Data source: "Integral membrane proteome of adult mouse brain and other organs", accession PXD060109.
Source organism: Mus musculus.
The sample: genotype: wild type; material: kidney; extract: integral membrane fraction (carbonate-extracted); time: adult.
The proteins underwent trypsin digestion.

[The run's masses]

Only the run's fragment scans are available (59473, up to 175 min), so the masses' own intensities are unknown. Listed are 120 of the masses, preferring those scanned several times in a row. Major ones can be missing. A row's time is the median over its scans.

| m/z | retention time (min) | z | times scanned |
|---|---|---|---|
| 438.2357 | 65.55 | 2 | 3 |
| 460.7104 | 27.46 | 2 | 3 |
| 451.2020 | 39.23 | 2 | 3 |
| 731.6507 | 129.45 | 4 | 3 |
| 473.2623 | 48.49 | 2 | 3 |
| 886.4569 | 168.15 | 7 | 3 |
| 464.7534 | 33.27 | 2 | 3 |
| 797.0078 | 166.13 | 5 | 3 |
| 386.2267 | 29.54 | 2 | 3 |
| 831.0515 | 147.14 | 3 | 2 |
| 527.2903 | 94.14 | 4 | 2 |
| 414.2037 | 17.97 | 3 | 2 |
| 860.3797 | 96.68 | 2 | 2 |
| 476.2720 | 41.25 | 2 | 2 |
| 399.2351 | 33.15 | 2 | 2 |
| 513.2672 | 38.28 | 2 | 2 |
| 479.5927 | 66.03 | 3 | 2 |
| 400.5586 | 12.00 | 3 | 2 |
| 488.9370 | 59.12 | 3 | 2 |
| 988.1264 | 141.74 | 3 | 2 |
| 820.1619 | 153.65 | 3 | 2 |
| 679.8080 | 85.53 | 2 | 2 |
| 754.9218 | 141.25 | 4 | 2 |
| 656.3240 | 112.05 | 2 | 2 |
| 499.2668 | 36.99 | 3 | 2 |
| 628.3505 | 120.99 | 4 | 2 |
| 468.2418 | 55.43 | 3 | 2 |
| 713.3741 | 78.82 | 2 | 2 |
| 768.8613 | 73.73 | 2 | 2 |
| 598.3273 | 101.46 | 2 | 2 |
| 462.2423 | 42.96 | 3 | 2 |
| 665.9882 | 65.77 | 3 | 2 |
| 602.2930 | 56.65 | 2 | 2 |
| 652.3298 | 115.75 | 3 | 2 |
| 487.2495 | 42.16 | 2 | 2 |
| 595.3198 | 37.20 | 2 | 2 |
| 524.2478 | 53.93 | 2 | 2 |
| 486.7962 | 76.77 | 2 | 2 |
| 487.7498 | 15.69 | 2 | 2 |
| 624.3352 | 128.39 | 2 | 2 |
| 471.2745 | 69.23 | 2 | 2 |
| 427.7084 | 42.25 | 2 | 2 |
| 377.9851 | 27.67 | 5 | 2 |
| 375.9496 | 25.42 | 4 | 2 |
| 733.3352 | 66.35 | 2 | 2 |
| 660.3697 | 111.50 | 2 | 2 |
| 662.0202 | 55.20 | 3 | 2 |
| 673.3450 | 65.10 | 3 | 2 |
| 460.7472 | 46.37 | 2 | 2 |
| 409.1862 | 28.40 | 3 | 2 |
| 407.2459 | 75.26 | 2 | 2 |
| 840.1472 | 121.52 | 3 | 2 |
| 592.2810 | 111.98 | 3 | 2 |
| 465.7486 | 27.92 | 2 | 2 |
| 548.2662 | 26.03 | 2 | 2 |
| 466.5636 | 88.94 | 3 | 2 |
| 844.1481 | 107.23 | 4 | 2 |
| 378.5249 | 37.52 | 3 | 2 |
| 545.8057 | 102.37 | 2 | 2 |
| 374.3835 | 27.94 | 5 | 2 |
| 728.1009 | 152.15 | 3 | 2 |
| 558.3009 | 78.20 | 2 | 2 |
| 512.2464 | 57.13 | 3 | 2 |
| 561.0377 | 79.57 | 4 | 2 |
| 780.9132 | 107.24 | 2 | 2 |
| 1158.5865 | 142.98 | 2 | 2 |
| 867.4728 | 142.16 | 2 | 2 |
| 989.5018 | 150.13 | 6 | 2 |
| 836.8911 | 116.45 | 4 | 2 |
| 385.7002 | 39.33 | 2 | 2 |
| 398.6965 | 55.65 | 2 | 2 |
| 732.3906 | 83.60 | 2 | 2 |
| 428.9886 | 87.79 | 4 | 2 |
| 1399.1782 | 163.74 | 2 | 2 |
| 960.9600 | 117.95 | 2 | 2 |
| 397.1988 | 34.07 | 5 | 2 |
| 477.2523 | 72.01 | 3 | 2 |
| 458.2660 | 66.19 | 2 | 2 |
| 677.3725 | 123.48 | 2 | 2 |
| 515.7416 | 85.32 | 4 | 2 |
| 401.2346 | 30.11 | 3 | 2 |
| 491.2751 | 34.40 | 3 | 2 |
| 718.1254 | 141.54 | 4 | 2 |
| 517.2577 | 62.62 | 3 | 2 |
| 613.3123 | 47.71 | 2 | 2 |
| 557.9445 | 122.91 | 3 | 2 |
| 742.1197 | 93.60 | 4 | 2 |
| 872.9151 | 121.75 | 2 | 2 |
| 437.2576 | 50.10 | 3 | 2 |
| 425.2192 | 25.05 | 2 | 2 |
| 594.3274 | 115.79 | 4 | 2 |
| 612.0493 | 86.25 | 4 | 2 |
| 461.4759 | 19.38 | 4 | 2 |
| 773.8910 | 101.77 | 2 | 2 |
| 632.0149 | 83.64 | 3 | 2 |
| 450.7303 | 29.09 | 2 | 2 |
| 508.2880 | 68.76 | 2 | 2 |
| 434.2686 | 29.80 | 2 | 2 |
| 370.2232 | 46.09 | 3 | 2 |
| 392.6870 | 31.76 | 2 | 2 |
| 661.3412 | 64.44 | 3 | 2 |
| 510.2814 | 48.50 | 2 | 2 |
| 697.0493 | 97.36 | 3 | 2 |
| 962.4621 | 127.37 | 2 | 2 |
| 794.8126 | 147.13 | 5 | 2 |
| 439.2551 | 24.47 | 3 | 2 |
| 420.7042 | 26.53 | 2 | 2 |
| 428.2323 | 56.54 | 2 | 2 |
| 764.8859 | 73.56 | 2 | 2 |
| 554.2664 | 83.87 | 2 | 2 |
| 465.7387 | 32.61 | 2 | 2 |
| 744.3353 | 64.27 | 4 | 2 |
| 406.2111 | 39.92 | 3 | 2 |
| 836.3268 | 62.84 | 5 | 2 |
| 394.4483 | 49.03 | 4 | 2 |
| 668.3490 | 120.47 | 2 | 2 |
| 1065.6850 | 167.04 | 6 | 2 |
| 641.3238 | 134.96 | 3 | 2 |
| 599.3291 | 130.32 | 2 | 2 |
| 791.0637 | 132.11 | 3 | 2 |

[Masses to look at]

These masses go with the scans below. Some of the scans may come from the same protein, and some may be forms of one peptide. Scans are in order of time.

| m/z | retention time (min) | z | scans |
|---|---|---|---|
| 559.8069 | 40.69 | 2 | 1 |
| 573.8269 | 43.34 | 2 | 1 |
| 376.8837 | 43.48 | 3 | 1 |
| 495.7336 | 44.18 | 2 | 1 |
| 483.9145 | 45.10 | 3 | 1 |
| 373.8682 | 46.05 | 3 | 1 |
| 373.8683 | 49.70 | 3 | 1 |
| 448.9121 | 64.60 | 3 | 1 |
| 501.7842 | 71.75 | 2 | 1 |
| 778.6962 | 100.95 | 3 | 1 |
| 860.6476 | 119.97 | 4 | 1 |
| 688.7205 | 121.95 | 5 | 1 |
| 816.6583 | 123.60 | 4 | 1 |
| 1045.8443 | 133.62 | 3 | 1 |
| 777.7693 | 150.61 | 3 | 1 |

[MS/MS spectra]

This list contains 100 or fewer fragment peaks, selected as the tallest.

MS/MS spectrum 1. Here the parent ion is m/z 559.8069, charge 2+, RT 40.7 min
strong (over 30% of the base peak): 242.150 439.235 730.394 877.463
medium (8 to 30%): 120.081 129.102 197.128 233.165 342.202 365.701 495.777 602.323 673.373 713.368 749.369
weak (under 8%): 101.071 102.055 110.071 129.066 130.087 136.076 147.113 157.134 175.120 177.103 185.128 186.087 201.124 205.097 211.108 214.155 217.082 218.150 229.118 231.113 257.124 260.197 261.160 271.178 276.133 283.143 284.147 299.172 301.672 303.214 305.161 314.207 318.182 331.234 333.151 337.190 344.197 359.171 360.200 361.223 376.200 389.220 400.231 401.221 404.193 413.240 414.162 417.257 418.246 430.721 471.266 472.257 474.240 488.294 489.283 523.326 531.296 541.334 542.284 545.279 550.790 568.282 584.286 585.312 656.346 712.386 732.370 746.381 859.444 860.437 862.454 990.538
Peptide: GALFGANANRK
P(correct): 0.99
Alternatives: -
Explained peaks:
730.394 → y7
877.463 → y8
242.150 → b3
439.235 → y8 2+
120.081 → Imm-F
673.373 → y6
713.368 → y7-NH3
495.777 → y9 2+
365.701 → y7 2+
129.102 → y1-H2O
233.165 → LF-CO internal
488.294 → y4
147.113 → y1
860.437 → y8-NH3
990.538 → y9
101.071 → a2
205.097 → FG internal
585.312 → y5-NH3
129.066 → b2
186.087 → AN internal
337.190 → y6 2+
276.133 → FGA internal
417.257 → y3
361.223 → a4
261.160 → LF internal
430.721 → y8-NH3 2+
318.182 → LFG internal
130.087 → y1-NH3
157.134 → AL-CO internal
185.128 → AL internal
656.346 → y6-NH3
214.155 → a3
303.214 → y2
531.296 → y10 2+
389.220 → b4
400.231 → y3-NH3
177.103 → FG-CO internal
471.266 → y4-NH3
257.124 → ANA internal
301.672 → y5 2+

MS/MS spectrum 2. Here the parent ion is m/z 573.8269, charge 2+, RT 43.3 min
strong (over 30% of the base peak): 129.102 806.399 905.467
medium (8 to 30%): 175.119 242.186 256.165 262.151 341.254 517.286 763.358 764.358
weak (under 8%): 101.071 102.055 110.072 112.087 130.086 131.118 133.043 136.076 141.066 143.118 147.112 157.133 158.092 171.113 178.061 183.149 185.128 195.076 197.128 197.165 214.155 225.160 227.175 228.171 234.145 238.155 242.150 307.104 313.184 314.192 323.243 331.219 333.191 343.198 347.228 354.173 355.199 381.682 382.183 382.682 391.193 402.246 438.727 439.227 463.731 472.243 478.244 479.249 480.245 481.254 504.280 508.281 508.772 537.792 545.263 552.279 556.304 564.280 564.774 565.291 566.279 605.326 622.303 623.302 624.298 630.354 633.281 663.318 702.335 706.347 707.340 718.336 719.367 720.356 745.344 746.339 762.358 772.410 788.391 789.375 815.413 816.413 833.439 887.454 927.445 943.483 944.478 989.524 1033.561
Peptide: IKVSNTLESR
P(correct): 0.99
Alternatives: -
Explained peaks:
905.467 → y8
806.399 → y7
517.286 → y9 2+
175.119 → y1
242.186 → b2
262.151 → y2
341.254 → b3
719.367 → y6
605.326 → y5
887.454 → y8-H2O
504.280 → y4
788.391 → y7-H2O
508.772 → y9-NH3 2+
112.087 → Imm-R-NH3
1033.561 → y9
313.184 → b6-H2O 2+
702.335 → y6-NH3
323.243 → b3-H2O
158.092 → y1-NH3
102.055 → Imm-E
225.160 → b2-NH3
391.193 → y3
508.281 → y9-H2O 2+
789.375 → y7-NH3
228.171 → KV internal

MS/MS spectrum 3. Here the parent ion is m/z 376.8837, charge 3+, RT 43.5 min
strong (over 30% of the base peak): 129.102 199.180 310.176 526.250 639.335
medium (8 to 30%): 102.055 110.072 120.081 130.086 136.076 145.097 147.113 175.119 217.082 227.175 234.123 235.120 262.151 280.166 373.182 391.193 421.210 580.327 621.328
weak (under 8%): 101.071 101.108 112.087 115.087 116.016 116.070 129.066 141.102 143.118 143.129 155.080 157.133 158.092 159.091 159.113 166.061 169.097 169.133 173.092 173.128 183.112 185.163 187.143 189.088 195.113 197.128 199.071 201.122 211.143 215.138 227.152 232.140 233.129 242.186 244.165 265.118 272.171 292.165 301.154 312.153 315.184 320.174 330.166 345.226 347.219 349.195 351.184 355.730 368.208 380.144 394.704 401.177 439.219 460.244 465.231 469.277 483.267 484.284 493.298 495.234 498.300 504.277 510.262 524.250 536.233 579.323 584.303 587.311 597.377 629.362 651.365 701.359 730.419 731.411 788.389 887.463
Peptide: IKVSNT[Dehydrated]LESR
P(correct): 0.40
Alternatives: -
Explained peaks:
262.151 → y2
391.193 → y3
175.119 → y1
102.055 → Imm-E
373.182 → y3-H2O
788.389 → y7
158.092 → y1-NH3
701.359 → y6
504.277 → y4
242.186 → b2
587.311 → y5
887.463 → y8
101.108 → Imm-K
394.704 → y7 2+
112.087 → Imm-R-NH3
351.184 → y6 2+

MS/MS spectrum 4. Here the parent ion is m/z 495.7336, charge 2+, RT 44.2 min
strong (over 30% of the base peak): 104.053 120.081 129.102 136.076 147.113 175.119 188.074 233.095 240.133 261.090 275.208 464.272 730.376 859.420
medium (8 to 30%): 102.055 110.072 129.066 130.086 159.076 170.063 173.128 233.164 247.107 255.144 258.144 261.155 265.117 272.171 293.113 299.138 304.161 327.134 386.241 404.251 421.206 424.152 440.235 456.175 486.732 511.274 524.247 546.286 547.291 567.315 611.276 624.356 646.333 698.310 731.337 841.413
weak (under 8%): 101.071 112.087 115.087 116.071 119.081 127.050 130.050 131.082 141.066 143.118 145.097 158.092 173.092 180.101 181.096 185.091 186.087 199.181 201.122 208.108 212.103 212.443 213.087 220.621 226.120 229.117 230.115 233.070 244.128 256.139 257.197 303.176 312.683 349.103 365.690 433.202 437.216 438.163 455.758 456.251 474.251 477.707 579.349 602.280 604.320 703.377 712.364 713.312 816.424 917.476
Peptide: MEYYEKK
P(correct): 0.99
Alternatives: -
Explained peaks:
129.102 → y1-H2O
104.053 → Imm-M
233.095 → a2
730.376 → y5
136.076 → Imm-Y
859.420 → y6
275.208 → y2
261.090 → b2
147.113 → y1
567.315 → y4
130.086 → y1-NH3
102.055 → Imm-E
404.251 → y3
841.413 → y6-H2O
486.732 → prec-H2O 2+
421.206 → y6-H2O 2+
456.175 → EYY internal
386.241 → y3-H2O
424.152 → b3
365.690 → y5 2+
257.197 → y2-H2O
438.163 → EYY-H2O internal
712.364 → y5-H2O

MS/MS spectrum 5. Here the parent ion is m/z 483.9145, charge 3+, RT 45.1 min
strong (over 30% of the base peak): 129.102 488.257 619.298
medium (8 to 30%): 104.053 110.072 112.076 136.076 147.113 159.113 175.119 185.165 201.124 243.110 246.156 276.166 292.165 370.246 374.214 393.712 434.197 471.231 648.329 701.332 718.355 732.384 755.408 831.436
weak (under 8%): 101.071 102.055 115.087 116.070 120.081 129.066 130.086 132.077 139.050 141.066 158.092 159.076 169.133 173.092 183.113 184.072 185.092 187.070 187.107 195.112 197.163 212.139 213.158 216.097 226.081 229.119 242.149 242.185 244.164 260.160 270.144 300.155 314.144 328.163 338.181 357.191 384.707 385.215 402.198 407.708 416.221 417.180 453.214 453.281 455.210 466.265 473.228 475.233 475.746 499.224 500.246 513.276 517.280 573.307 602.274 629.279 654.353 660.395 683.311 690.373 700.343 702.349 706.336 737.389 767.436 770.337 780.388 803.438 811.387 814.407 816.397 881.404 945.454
Peptide: KIQM[Oxidation]SNLMNQAR
P(correct): 0.99
Alternatives: -
Explained peaks:
488.257 → y4
619.298 → y5
175.119 → y1
718.355 → b6
104.053 → Imm-M
471.231 → y4-NH3
831.436 → b7
374.214 → y3
732.384 → y6
246.156 → y2
370.246 → b3
243.110 → NQ internal
701.332 → b6-NH3
517.280 → b4
101.071 → Imm-Q
158.092 → y1-NH3
602.274 → y5-NH3
814.407 → b7-NH3
416.221 → b7 2+
654.353 → b6-CH4SO
453.281 → b4-CH4SO
767.436 → b7-CH4SO
803.438 → a7
945.454 → b8-NH3
242.185 → b2
473.228 → b8-NH3 2+
357.191 → y3-NH3
700.343 → b6-H2O
242.149 → IQ internal
314.144 → NQA internal
407.708 → b7-NH3 2+

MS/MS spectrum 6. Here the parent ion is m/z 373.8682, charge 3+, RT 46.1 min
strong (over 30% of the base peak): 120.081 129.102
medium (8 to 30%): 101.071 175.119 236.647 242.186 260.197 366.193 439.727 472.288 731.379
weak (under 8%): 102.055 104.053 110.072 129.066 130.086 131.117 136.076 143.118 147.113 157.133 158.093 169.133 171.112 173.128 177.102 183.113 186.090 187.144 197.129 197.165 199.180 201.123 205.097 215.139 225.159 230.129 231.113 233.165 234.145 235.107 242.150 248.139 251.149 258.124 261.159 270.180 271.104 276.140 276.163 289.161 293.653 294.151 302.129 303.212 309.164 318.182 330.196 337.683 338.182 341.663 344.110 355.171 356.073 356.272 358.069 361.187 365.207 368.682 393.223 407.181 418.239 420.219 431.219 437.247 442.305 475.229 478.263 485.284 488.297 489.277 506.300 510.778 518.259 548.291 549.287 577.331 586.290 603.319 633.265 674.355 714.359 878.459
Relative to scan 1, this peptide measures about 0.98 Da heavier. The peaks in common include scan 1's b2, b3, y1 and y2. Shifted by that mass, divided by the ion's charge: scan 1's y3 to 418.239, y4 to 489.277, y6 to 674.355, y6 2+ to 337.683, y7 to 731.379.
Peptide: GALFGANAN[Deamidated]RK
P(correct): 0.98
Alternatives: -
Explained peaks:
129.102 → y1-H2O
120.081 → Imm-F
101.071 → a2
731.379 → y7
366.193 → y7 2+
439.727 → y8 2+
603.319 → y5
147.113 → y1
129.066 → b2
418.239 → y3
674.355 → y6
337.683 → y6 2+
130.086 → y1-NH3
303.212 → y2
489.277 → y4
242.150 → b3
586.290 → y5-NH3
431.219 → y8-NH3 2+
714.359 → y7-NH3
318.182 → LFG internal
293.653 → y5-NH3 2+

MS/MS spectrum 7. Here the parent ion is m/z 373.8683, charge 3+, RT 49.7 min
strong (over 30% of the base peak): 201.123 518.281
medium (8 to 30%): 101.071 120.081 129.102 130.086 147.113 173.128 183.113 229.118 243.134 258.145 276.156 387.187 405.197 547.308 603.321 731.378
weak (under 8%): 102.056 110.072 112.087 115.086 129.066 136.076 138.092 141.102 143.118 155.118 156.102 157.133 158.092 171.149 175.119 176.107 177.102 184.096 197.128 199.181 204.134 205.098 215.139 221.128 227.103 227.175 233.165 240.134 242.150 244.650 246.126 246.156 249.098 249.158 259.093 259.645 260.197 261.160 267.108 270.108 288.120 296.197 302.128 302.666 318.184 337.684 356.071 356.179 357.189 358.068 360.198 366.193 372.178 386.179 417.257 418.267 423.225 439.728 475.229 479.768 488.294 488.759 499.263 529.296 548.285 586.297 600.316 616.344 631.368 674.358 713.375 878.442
Same precursor as scan 6, but 4 min later. A modification may sit on another residue here, which would move the fragments between the two sites. Recurring here: that scan's b3, y1, y5, y6, y6 2+, y7, y7 2+ and y8 2+.
Peptide: GALFGAN[Deamidated]ANRK
P(correct): 0.99
Alternatives: -
Explained peaks:
120.081 → Imm-F
129.102 → y1-H2O
147.113 → y1
603.321 → y5
101.071 → a2
731.378 → y7
130.086 → y1-NH3
488.294 → y4
366.193 → y7 2+
129.066 → b2
439.728 → y8 2+
674.358 → y6
337.684 → y6 2+
244.650 → y4 2+
499.263 → b6-H2O
417.257 → y3
242.150 → b3
586.297 → y5-NH3
878.442 → y8
112.087 → Imm-R-NH3

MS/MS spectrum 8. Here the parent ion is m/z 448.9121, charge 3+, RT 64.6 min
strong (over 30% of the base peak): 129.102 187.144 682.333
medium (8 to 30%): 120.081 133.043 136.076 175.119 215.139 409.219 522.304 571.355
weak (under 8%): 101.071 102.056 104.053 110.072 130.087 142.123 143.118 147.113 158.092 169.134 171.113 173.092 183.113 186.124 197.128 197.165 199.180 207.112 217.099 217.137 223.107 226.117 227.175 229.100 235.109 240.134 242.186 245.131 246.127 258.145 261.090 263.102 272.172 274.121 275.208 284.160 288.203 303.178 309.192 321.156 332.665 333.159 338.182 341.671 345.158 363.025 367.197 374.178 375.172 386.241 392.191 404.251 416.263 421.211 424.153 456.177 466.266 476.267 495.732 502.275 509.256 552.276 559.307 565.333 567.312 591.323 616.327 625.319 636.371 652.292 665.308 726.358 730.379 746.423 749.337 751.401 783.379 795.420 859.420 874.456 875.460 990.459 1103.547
Relative to scan 4, the neutral mass is about 354.26 Da heavier. Recurring here: that scan's y1, y2, y3, y4, y5 and y6.
Peptide: LKIMEYYEKK
P(correct): 0.90
Alternatives: -
Explained peaks:
129.102 → y1-H2O
136.076 → Imm-Y
147.113 → y1
567.312 → y4
990.459 → y7
275.208 → y2
169.134 → b3-H2O 2+
859.420 → y6
730.379 → y5
386.241 → y3-H2O
130.087 → y1-NH3
102.056 → Imm-E
242.186 → b2
104.053 → Imm-M
284.160 → y4 2+
404.251 → y3
552.276 → y8 2+
421.211 → y6-H2O 2+
495.732 → y7 2+
1103.547 → y8
616.327 → y9 2+
Likely co-fragmented peptide: FDAVVGYK [z=2] - b2 263.102, y3 367.197, y4 466.266, y5 565.333, y6 636.371, y7 751.401

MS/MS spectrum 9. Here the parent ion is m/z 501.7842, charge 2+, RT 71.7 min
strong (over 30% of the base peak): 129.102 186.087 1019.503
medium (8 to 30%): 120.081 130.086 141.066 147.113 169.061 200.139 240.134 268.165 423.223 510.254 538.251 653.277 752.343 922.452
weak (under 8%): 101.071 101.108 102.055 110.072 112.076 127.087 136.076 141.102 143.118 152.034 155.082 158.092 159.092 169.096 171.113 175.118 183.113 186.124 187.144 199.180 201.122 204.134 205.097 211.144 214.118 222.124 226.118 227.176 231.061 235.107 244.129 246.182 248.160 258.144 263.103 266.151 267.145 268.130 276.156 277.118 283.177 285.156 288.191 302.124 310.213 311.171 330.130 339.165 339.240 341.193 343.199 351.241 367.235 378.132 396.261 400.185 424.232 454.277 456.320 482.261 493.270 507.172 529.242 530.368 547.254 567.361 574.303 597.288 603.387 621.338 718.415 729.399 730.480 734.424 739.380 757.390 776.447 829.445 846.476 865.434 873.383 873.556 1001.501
Peptide: [Formyl]-KQDFPLVK
P(correct): 0.60
Alternatives: K[Formyl]QDFPLVK (0.25)
Explained peaks under the best match:
129.102 → a1
147.113 → y1
120.081 → Imm-F
130.086 → y1-NH3
285.156 → b2
456.320 → y4
718.415 → y6
603.387 → y5
246.182 → y2
547.254 → b4
101.071 → Imm-Q
267.145 → b2-H2O
268.130 → b2-NH3
493.270 → prec-NH3 2+
400.185 → b3
757.390 → b6
729.399 → a6
101.108 → Imm-K
310.213 → PLV internal
529.242 → b4-H2O
846.476 → y7
829.445 → y7-NH3
739.380 → b6-H2O

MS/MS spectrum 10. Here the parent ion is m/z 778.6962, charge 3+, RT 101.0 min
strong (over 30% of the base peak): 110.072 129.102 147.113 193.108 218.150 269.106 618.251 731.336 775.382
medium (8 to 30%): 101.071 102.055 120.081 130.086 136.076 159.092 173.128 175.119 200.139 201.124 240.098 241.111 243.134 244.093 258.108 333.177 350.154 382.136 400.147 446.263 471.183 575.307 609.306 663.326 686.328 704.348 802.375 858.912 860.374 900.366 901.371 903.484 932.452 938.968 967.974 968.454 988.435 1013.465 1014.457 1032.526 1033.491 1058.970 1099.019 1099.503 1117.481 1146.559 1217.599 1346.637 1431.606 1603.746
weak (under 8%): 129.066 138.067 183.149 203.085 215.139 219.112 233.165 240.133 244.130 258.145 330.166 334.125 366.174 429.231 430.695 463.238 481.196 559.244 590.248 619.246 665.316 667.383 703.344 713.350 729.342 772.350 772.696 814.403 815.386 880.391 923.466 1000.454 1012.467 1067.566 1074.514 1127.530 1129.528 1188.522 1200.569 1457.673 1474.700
Peptide: HMMAFIEQEANEKAEEIDAK
P(correct): 0.99
Alternatives: -
Explained peaks:
110.072 → Imm-H
269.106 → b2
218.150 → y2
129.102 → y1-H2O
147.113 → y1
731.336 → b6
618.251 → b5
775.382 → y7
1033.491 → y18 2+
382.136 → b3-H2O
860.374 → b7
333.177 → y3
471.183 → b4
120.081 → Imm-F
241.111 → a2
903.484 → y8
1217.599 → y11
130.086 → y1-NH3
350.154 → MAF internal
102.055 → Imm-E
1146.559 → y10
704.348 → y6
258.108 → EQ internal
400.147 → b3
988.435 → b8
101.071 → Imm-Q
446.263 → y4
967.974 → y17 2+
1099.019 → y19 2+
244.093 → NE internal
1058.970 → b18 2+
932.452 → y16 2+
1603.746 → y14
1032.526 → y9
802.375 → y14 2+
1346.637 → y12
240.098 → EQ-H2O internal
201.124 → y2-NH3
200.139 → y2-H2O
609.306 → y11 2+
575.307 → y5
1117.481 → b9
686.328 → y6-H2O
243.134 → IE internal
858.912 → y15 2+
1431.606 → b12
430.695 → b7 2+
729.342 → y13-NH3 2+
334.125 → MMA internal
665.316 → y12-NH3 2+
1188.522 → b10
240.133 → EK-H2O internal
772.696 → prec-H2O 3+
703.344 → a6
1129.528 → y10-NH3
559.244 → b9 2+
203.085 → MA internal
366.174 → b6 2+
880.391 → b15 2+
429.231 → y4-NH3
258.145 → EK internal
1457.673 → y13-NH3
1474.700 → y13
219.112 → AF internal
215.139 → IE-CO internal
1200.569 → y11-NH3
463.238 → MAFI internal
481.196 → MMAF internal

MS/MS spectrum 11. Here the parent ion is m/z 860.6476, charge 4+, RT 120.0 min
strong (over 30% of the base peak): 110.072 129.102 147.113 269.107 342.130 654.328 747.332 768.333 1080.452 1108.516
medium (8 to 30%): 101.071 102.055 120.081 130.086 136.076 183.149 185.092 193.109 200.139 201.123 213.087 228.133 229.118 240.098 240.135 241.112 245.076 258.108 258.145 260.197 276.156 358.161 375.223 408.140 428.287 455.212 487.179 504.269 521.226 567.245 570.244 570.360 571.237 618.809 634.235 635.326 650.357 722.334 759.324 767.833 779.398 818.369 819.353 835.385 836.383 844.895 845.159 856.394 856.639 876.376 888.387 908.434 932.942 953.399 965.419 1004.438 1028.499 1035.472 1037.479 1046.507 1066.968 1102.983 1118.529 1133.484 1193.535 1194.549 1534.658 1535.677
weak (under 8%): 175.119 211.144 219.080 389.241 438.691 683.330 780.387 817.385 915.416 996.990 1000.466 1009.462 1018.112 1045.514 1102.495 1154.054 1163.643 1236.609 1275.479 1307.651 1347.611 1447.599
Peptide: HMM[Oxidation]AFIEQEANEKAEEIDAKAEEEFNIEK
P(correct): 0.95
Alternatives: -
Explained peaks:
129.102 → y1-H2O
1108.516 → y9
147.113 → y1
110.072 → Imm-H
654.328 → y11 2+
747.332 → b6
269.107 → b2
1037.479 → y8
120.081 → Imm-F
876.376 → b7
130.086 → y1-NH3
102.055 → Imm-E
908.434 → y7
258.145 → y2-H2O
276.156 → y2
1066.968 → b18 2+
932.942 → y16 2+
856.639 → prec-NH3 4+ isotope
487.179 → b4
650.357 → y5
101.071 → Imm-Q
1004.438 → b8
779.398 → y6
618.809 → y10 2+
888.387 → b15 2+
241.112 → a2
1118.529 → y19 2+
1193.535 → b21-NH3 2+
856.394 → prec-NH3 4+
1133.484 → b9
567.245 → b9 2+
1102.495 → b19 2+
1154.054 → y20 2+
1307.651 → y11
389.241 → y3
1009.462 → b17 2+
1447.599 → b12
683.330 → b6-CH4SO
438.691 → b7 2+
996.990 → y17 2+
1236.609 → y10
Likely co-fragmented peptide: LDEYLNSPLPDEIDENSMEDIK [z=3] - b2 229.118, y2 260.197, b3 358.161, y3 375.223, y4 504.269, b4 521.226, b7 835.385, y7 836.383, y8 965.419, b9 1045.514, y9 1080.452, y13 1534.658

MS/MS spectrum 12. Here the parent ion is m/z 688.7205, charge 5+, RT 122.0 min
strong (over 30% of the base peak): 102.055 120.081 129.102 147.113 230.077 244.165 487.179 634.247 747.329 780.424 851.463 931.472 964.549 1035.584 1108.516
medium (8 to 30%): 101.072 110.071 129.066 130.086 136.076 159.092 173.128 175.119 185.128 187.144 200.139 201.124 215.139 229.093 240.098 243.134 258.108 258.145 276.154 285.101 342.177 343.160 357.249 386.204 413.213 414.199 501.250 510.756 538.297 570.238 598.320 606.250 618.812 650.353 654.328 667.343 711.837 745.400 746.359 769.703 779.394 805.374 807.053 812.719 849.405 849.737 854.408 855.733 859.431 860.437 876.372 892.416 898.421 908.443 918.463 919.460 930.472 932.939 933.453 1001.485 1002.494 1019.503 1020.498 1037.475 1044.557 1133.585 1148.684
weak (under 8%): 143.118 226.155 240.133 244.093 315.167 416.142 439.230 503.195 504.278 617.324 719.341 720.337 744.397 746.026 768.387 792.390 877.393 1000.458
Same neutral mass as scan 11, at another charge, but 2 min later. A modification may sit on another residue here, which would move the fragments between the two sites. Shared peaks include that scan's y5, y6, y7, y8, y9, y10 2+, y11 2+ and y16 2+.
Peptide: HM[Oxidation]MAFIEQEANEKAEEIDAKAEEEFNIEK
P(correct): 0.95
Alternatives: -
Explained peaks:
129.102 → y1-H2O
634.247 → b5
120.081 → Imm-F
747.329 → b6
487.179 → b4
102.055 → Imm-E
1108.516 → y9
147.113 → y1
769.703 → y20 3+
654.328 → y11 2+
932.939 → y16 2+
812.719 → y21 3+
1037.475 → y8
746.359 → y19 3+ isotope
110.071 → Imm-H
285.101 → b2
898.421 → y23 3+
606.250 → a5
876.372 → b7
711.837 → y12 2+
101.072 → Imm-Q
276.154 → y2
130.086 → y1-NH3
618.812 → y10 2+
908.443 → y7
258.145 → y2-H2O
650.353 → y5
779.394 → y6
386.204 → DAKA internal
416.142 → b3
315.167 → DAK internal
1000.458 → b17-H2O 2+
768.387 → y13 2+
244.093 → b4 2+
746.026 → y19 3+
719.341 → a6

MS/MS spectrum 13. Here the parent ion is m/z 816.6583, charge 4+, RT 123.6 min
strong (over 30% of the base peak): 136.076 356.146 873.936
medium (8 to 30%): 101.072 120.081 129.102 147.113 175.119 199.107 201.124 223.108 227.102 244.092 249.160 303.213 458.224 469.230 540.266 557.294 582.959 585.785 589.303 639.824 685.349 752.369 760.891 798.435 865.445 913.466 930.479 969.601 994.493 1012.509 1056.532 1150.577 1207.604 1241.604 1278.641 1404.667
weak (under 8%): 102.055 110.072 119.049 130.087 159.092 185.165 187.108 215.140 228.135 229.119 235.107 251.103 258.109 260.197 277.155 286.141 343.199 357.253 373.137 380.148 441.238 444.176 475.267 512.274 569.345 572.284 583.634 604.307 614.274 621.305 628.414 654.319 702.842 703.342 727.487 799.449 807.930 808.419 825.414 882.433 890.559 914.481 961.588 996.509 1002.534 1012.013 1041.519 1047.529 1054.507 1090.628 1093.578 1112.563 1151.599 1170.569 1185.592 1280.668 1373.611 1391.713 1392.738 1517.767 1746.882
Peptide: KDVDVQIDQEAYLPEEIAGGVEIYNGDRK
P(correct): 0.99
Alternatives: -
Explained peaks:
873.936 → y16 2+
136.076 → Imm-Y
356.146 → PEE internal
1207.604 → y11
1278.641 → y12
227.102 → b2-NH3
1241.604 → b11
557.294 → b5
685.349 → b6
752.369 → y6
582.959 → y16 3+
129.102 → y1-H2O
994.493 → y8
865.445 → y7
930.479 → y17 2+
469.230 → LPEE internal
798.435 → b7
913.466 → b8
585.785 → b10 2+
249.160 → YL-CO internal
303.213 → y2
760.891 → y14 2+
1150.577 → y10
1012.509 → y18 2+ isotope
101.072 → Imm-Q
147.113 → y1
1404.667 → b12
589.303 → y5
540.266 → b5-NH3
244.092 → DQ internal
201.124 → ID-CO internal
458.224 → b4
639.824 → y12 2+
1391.713 → y13
621.305 → b11 2+
102.055 → Imm-E
825.414 → y15 2+
1012.013 → y18 2+
1041.519 → b9
159.092 → y4 3+
235.107 → AY internal
1047.529 → y19 2+
277.155 → YL internal
228.135 → VQ internal
229.119 → ID internal
444.176 → DQEA internal
1746.882 → y16
475.267 → y4
373.137 → DQE internal
1170.569 → b10
1093.578 → y9
604.307 → y11 2+
286.141 → GVE internal
130.087 → y1-NH3
343.199 → b3
258.109 → QE internal
1517.767 → b13
572.284 → y5-NH3
703.342 → b12 2+ isotope
702.842 → b12 2+

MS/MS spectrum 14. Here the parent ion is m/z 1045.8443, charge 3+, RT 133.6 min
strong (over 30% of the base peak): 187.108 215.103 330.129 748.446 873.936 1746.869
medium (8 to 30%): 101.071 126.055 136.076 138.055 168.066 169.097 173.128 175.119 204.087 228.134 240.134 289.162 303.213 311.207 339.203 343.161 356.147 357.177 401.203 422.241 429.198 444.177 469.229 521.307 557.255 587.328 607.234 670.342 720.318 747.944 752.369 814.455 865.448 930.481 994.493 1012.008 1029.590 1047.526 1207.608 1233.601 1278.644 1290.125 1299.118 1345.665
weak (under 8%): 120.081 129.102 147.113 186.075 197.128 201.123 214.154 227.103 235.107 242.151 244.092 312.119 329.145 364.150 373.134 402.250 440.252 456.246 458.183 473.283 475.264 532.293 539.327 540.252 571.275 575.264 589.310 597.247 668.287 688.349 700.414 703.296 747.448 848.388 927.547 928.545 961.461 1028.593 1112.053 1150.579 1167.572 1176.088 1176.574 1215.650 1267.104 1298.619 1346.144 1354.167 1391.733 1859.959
Compared with scan 13, this peptide measures about 128.09 Da lighter. Recurring here: scan 13's y11, y12, y13, y16, y16 2+, y17 2+, y18 2+ and y19 2+. Shifted by that mass: that scan's b3 to 215.103 (b2 here), b4 to 330.129 (b3 here), b5 to 429.198 (b4 here), b6 to 557.255 (b5 here), b7 to 670.342 (b6 here).
Peptide: DVDVQIDQEAYLPEEIAGGVEIYNGDRK
P(correct): 0.99
Alternatives: -
Explained peaks:
330.129 → b3
187.108 → a2
215.103 → b2
873.936 → y16 2+
1746.869 → y16
429.198 → b4
343.161 → DVQ internal
1207.608 → y11
1278.644 → y12
401.203 → a4
557.255 → b5
303.213 → y2
356.147 → PEE internal
930.481 → y17 2+
136.076 → Imm-Y
1233.601 → y22 2+
752.369 → y6
1290.125 → y23 2+
865.448 → y7
228.134 → VQ internal
994.493 → y8
469.229 → LPEE internal
670.342 → b6
1345.665 → y24-NH3 2+
1047.526 → y19 2+
1012.008 → y18 2+
357.177 → QID internal
101.071 → Imm-Q
244.092 → DQ internal
475.264 → y4
227.103 → PE internal
129.102 → y1-H2O
1150.579 → y10
1391.733 → y13
364.150 → EAY internal
589.310 → y5
1112.053 → y20 2+
214.154 → QI-CO internal
373.134 → DQE internal
456.246 → DVQI internal
1167.572 → y21-NH3 2+
1176.088 → y21 2+
242.151 → QI internal
1354.167 → y24 2+
147.113 → y1
235.107 → AY internal
1859.959 → y17
312.119 → b3-H2O
329.145 → QEA internal

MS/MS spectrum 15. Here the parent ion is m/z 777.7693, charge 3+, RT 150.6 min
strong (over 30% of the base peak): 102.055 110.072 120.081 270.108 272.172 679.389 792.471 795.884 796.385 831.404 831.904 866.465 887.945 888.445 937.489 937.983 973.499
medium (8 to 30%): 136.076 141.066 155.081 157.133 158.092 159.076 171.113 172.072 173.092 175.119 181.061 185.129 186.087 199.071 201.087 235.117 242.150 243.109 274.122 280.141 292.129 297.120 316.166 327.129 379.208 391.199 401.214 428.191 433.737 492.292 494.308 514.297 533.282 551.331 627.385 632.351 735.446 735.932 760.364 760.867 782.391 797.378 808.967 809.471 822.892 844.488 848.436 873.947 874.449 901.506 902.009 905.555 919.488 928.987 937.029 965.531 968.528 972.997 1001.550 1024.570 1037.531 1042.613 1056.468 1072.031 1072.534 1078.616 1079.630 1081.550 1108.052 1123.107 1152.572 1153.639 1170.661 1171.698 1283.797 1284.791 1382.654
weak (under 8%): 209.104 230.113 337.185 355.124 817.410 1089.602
Peptide: YQVLLDGLVLQGLYQ[Deamidated]LLEPR
P(correct): 0.80
Alternatives: -
Explained peaks:
272.172 → y2
102.055 → Imm-E
136.076 → Imm-Y
292.129 → b2
401.214 → y3
158.092 → y1-NH3
919.488 → y7
627.385 → y5
274.122 → b2-H2O
514.297 → y4
175.119 → y1
391.199 → b3
1089.602 → y9

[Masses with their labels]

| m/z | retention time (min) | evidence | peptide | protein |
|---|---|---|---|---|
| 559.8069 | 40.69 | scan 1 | GALFGANANRK | Atp6v1e1 |
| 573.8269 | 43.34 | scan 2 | IKVSNTLESR | Atp6v1e1 (or a close relative) |
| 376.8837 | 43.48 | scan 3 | IKVSNT[Dehydrated]LESR (only a guess) | Atp6v1e1 (or a close relative), if the peptide is right |
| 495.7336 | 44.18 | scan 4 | MEYYEKK | Atp6v1e1 |
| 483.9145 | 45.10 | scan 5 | KIQM[Oxidation]SNLMNQAR | Atp6v1e1 |
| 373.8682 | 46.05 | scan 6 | GALFGANAN[Deamidated]RK | Atp6v1e1 |
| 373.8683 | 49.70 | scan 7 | GALFGAN[Deamidated]ANRK | Atp6v1e1 |
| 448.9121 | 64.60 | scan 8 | LKIMEYYEKK | Atp6v1e1 |
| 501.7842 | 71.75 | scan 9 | [Formyl]-KQDFPLVK (site uncertain) | Atp6v1e1 |
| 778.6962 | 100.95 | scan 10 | HMMAFIEQEANEKAEEIDAK | Atp6v1e1 (or a close relative) |
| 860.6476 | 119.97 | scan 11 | HMM[Oxidation]AFIEQEANEKAEEIDAKAEEEFNIEK | Atp6v1e1 (or a close relative) |
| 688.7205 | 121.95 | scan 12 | HM[Oxidation]MAFIEQEANEKAEEIDAKAEEEFNIEK | Atp6v1e1 (or a close relative) |
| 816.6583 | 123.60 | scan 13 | KDVDVQIDQEAYLPEEIAGGVEIYNGDRK | Atp6v1e1 |
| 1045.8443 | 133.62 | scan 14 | DVDVQIDQEAYLPEEIAGGVEIYNGDRK | Atp6v1e1 |
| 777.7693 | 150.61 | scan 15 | YQVLLDGLVLQGLYQ[Deamidated]LLEPR (uncertain) | Atp6v1e1, if the peptide is right |

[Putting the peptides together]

- Scans 1, 2, 4, 5, 6, 7, 8, 9, 10, 11, 12, 13 and 14: 10 peptides of V-type proton ATPase subunit E 1 (Atp6v1e1, P50518). These scans cover residues 14-42, 51-60, 69-80, 138-145, 161-199 and 213-223 of its 226 residues. 3 of the peptides could also come from a close relative. Scans 3 and 15 may belong here too.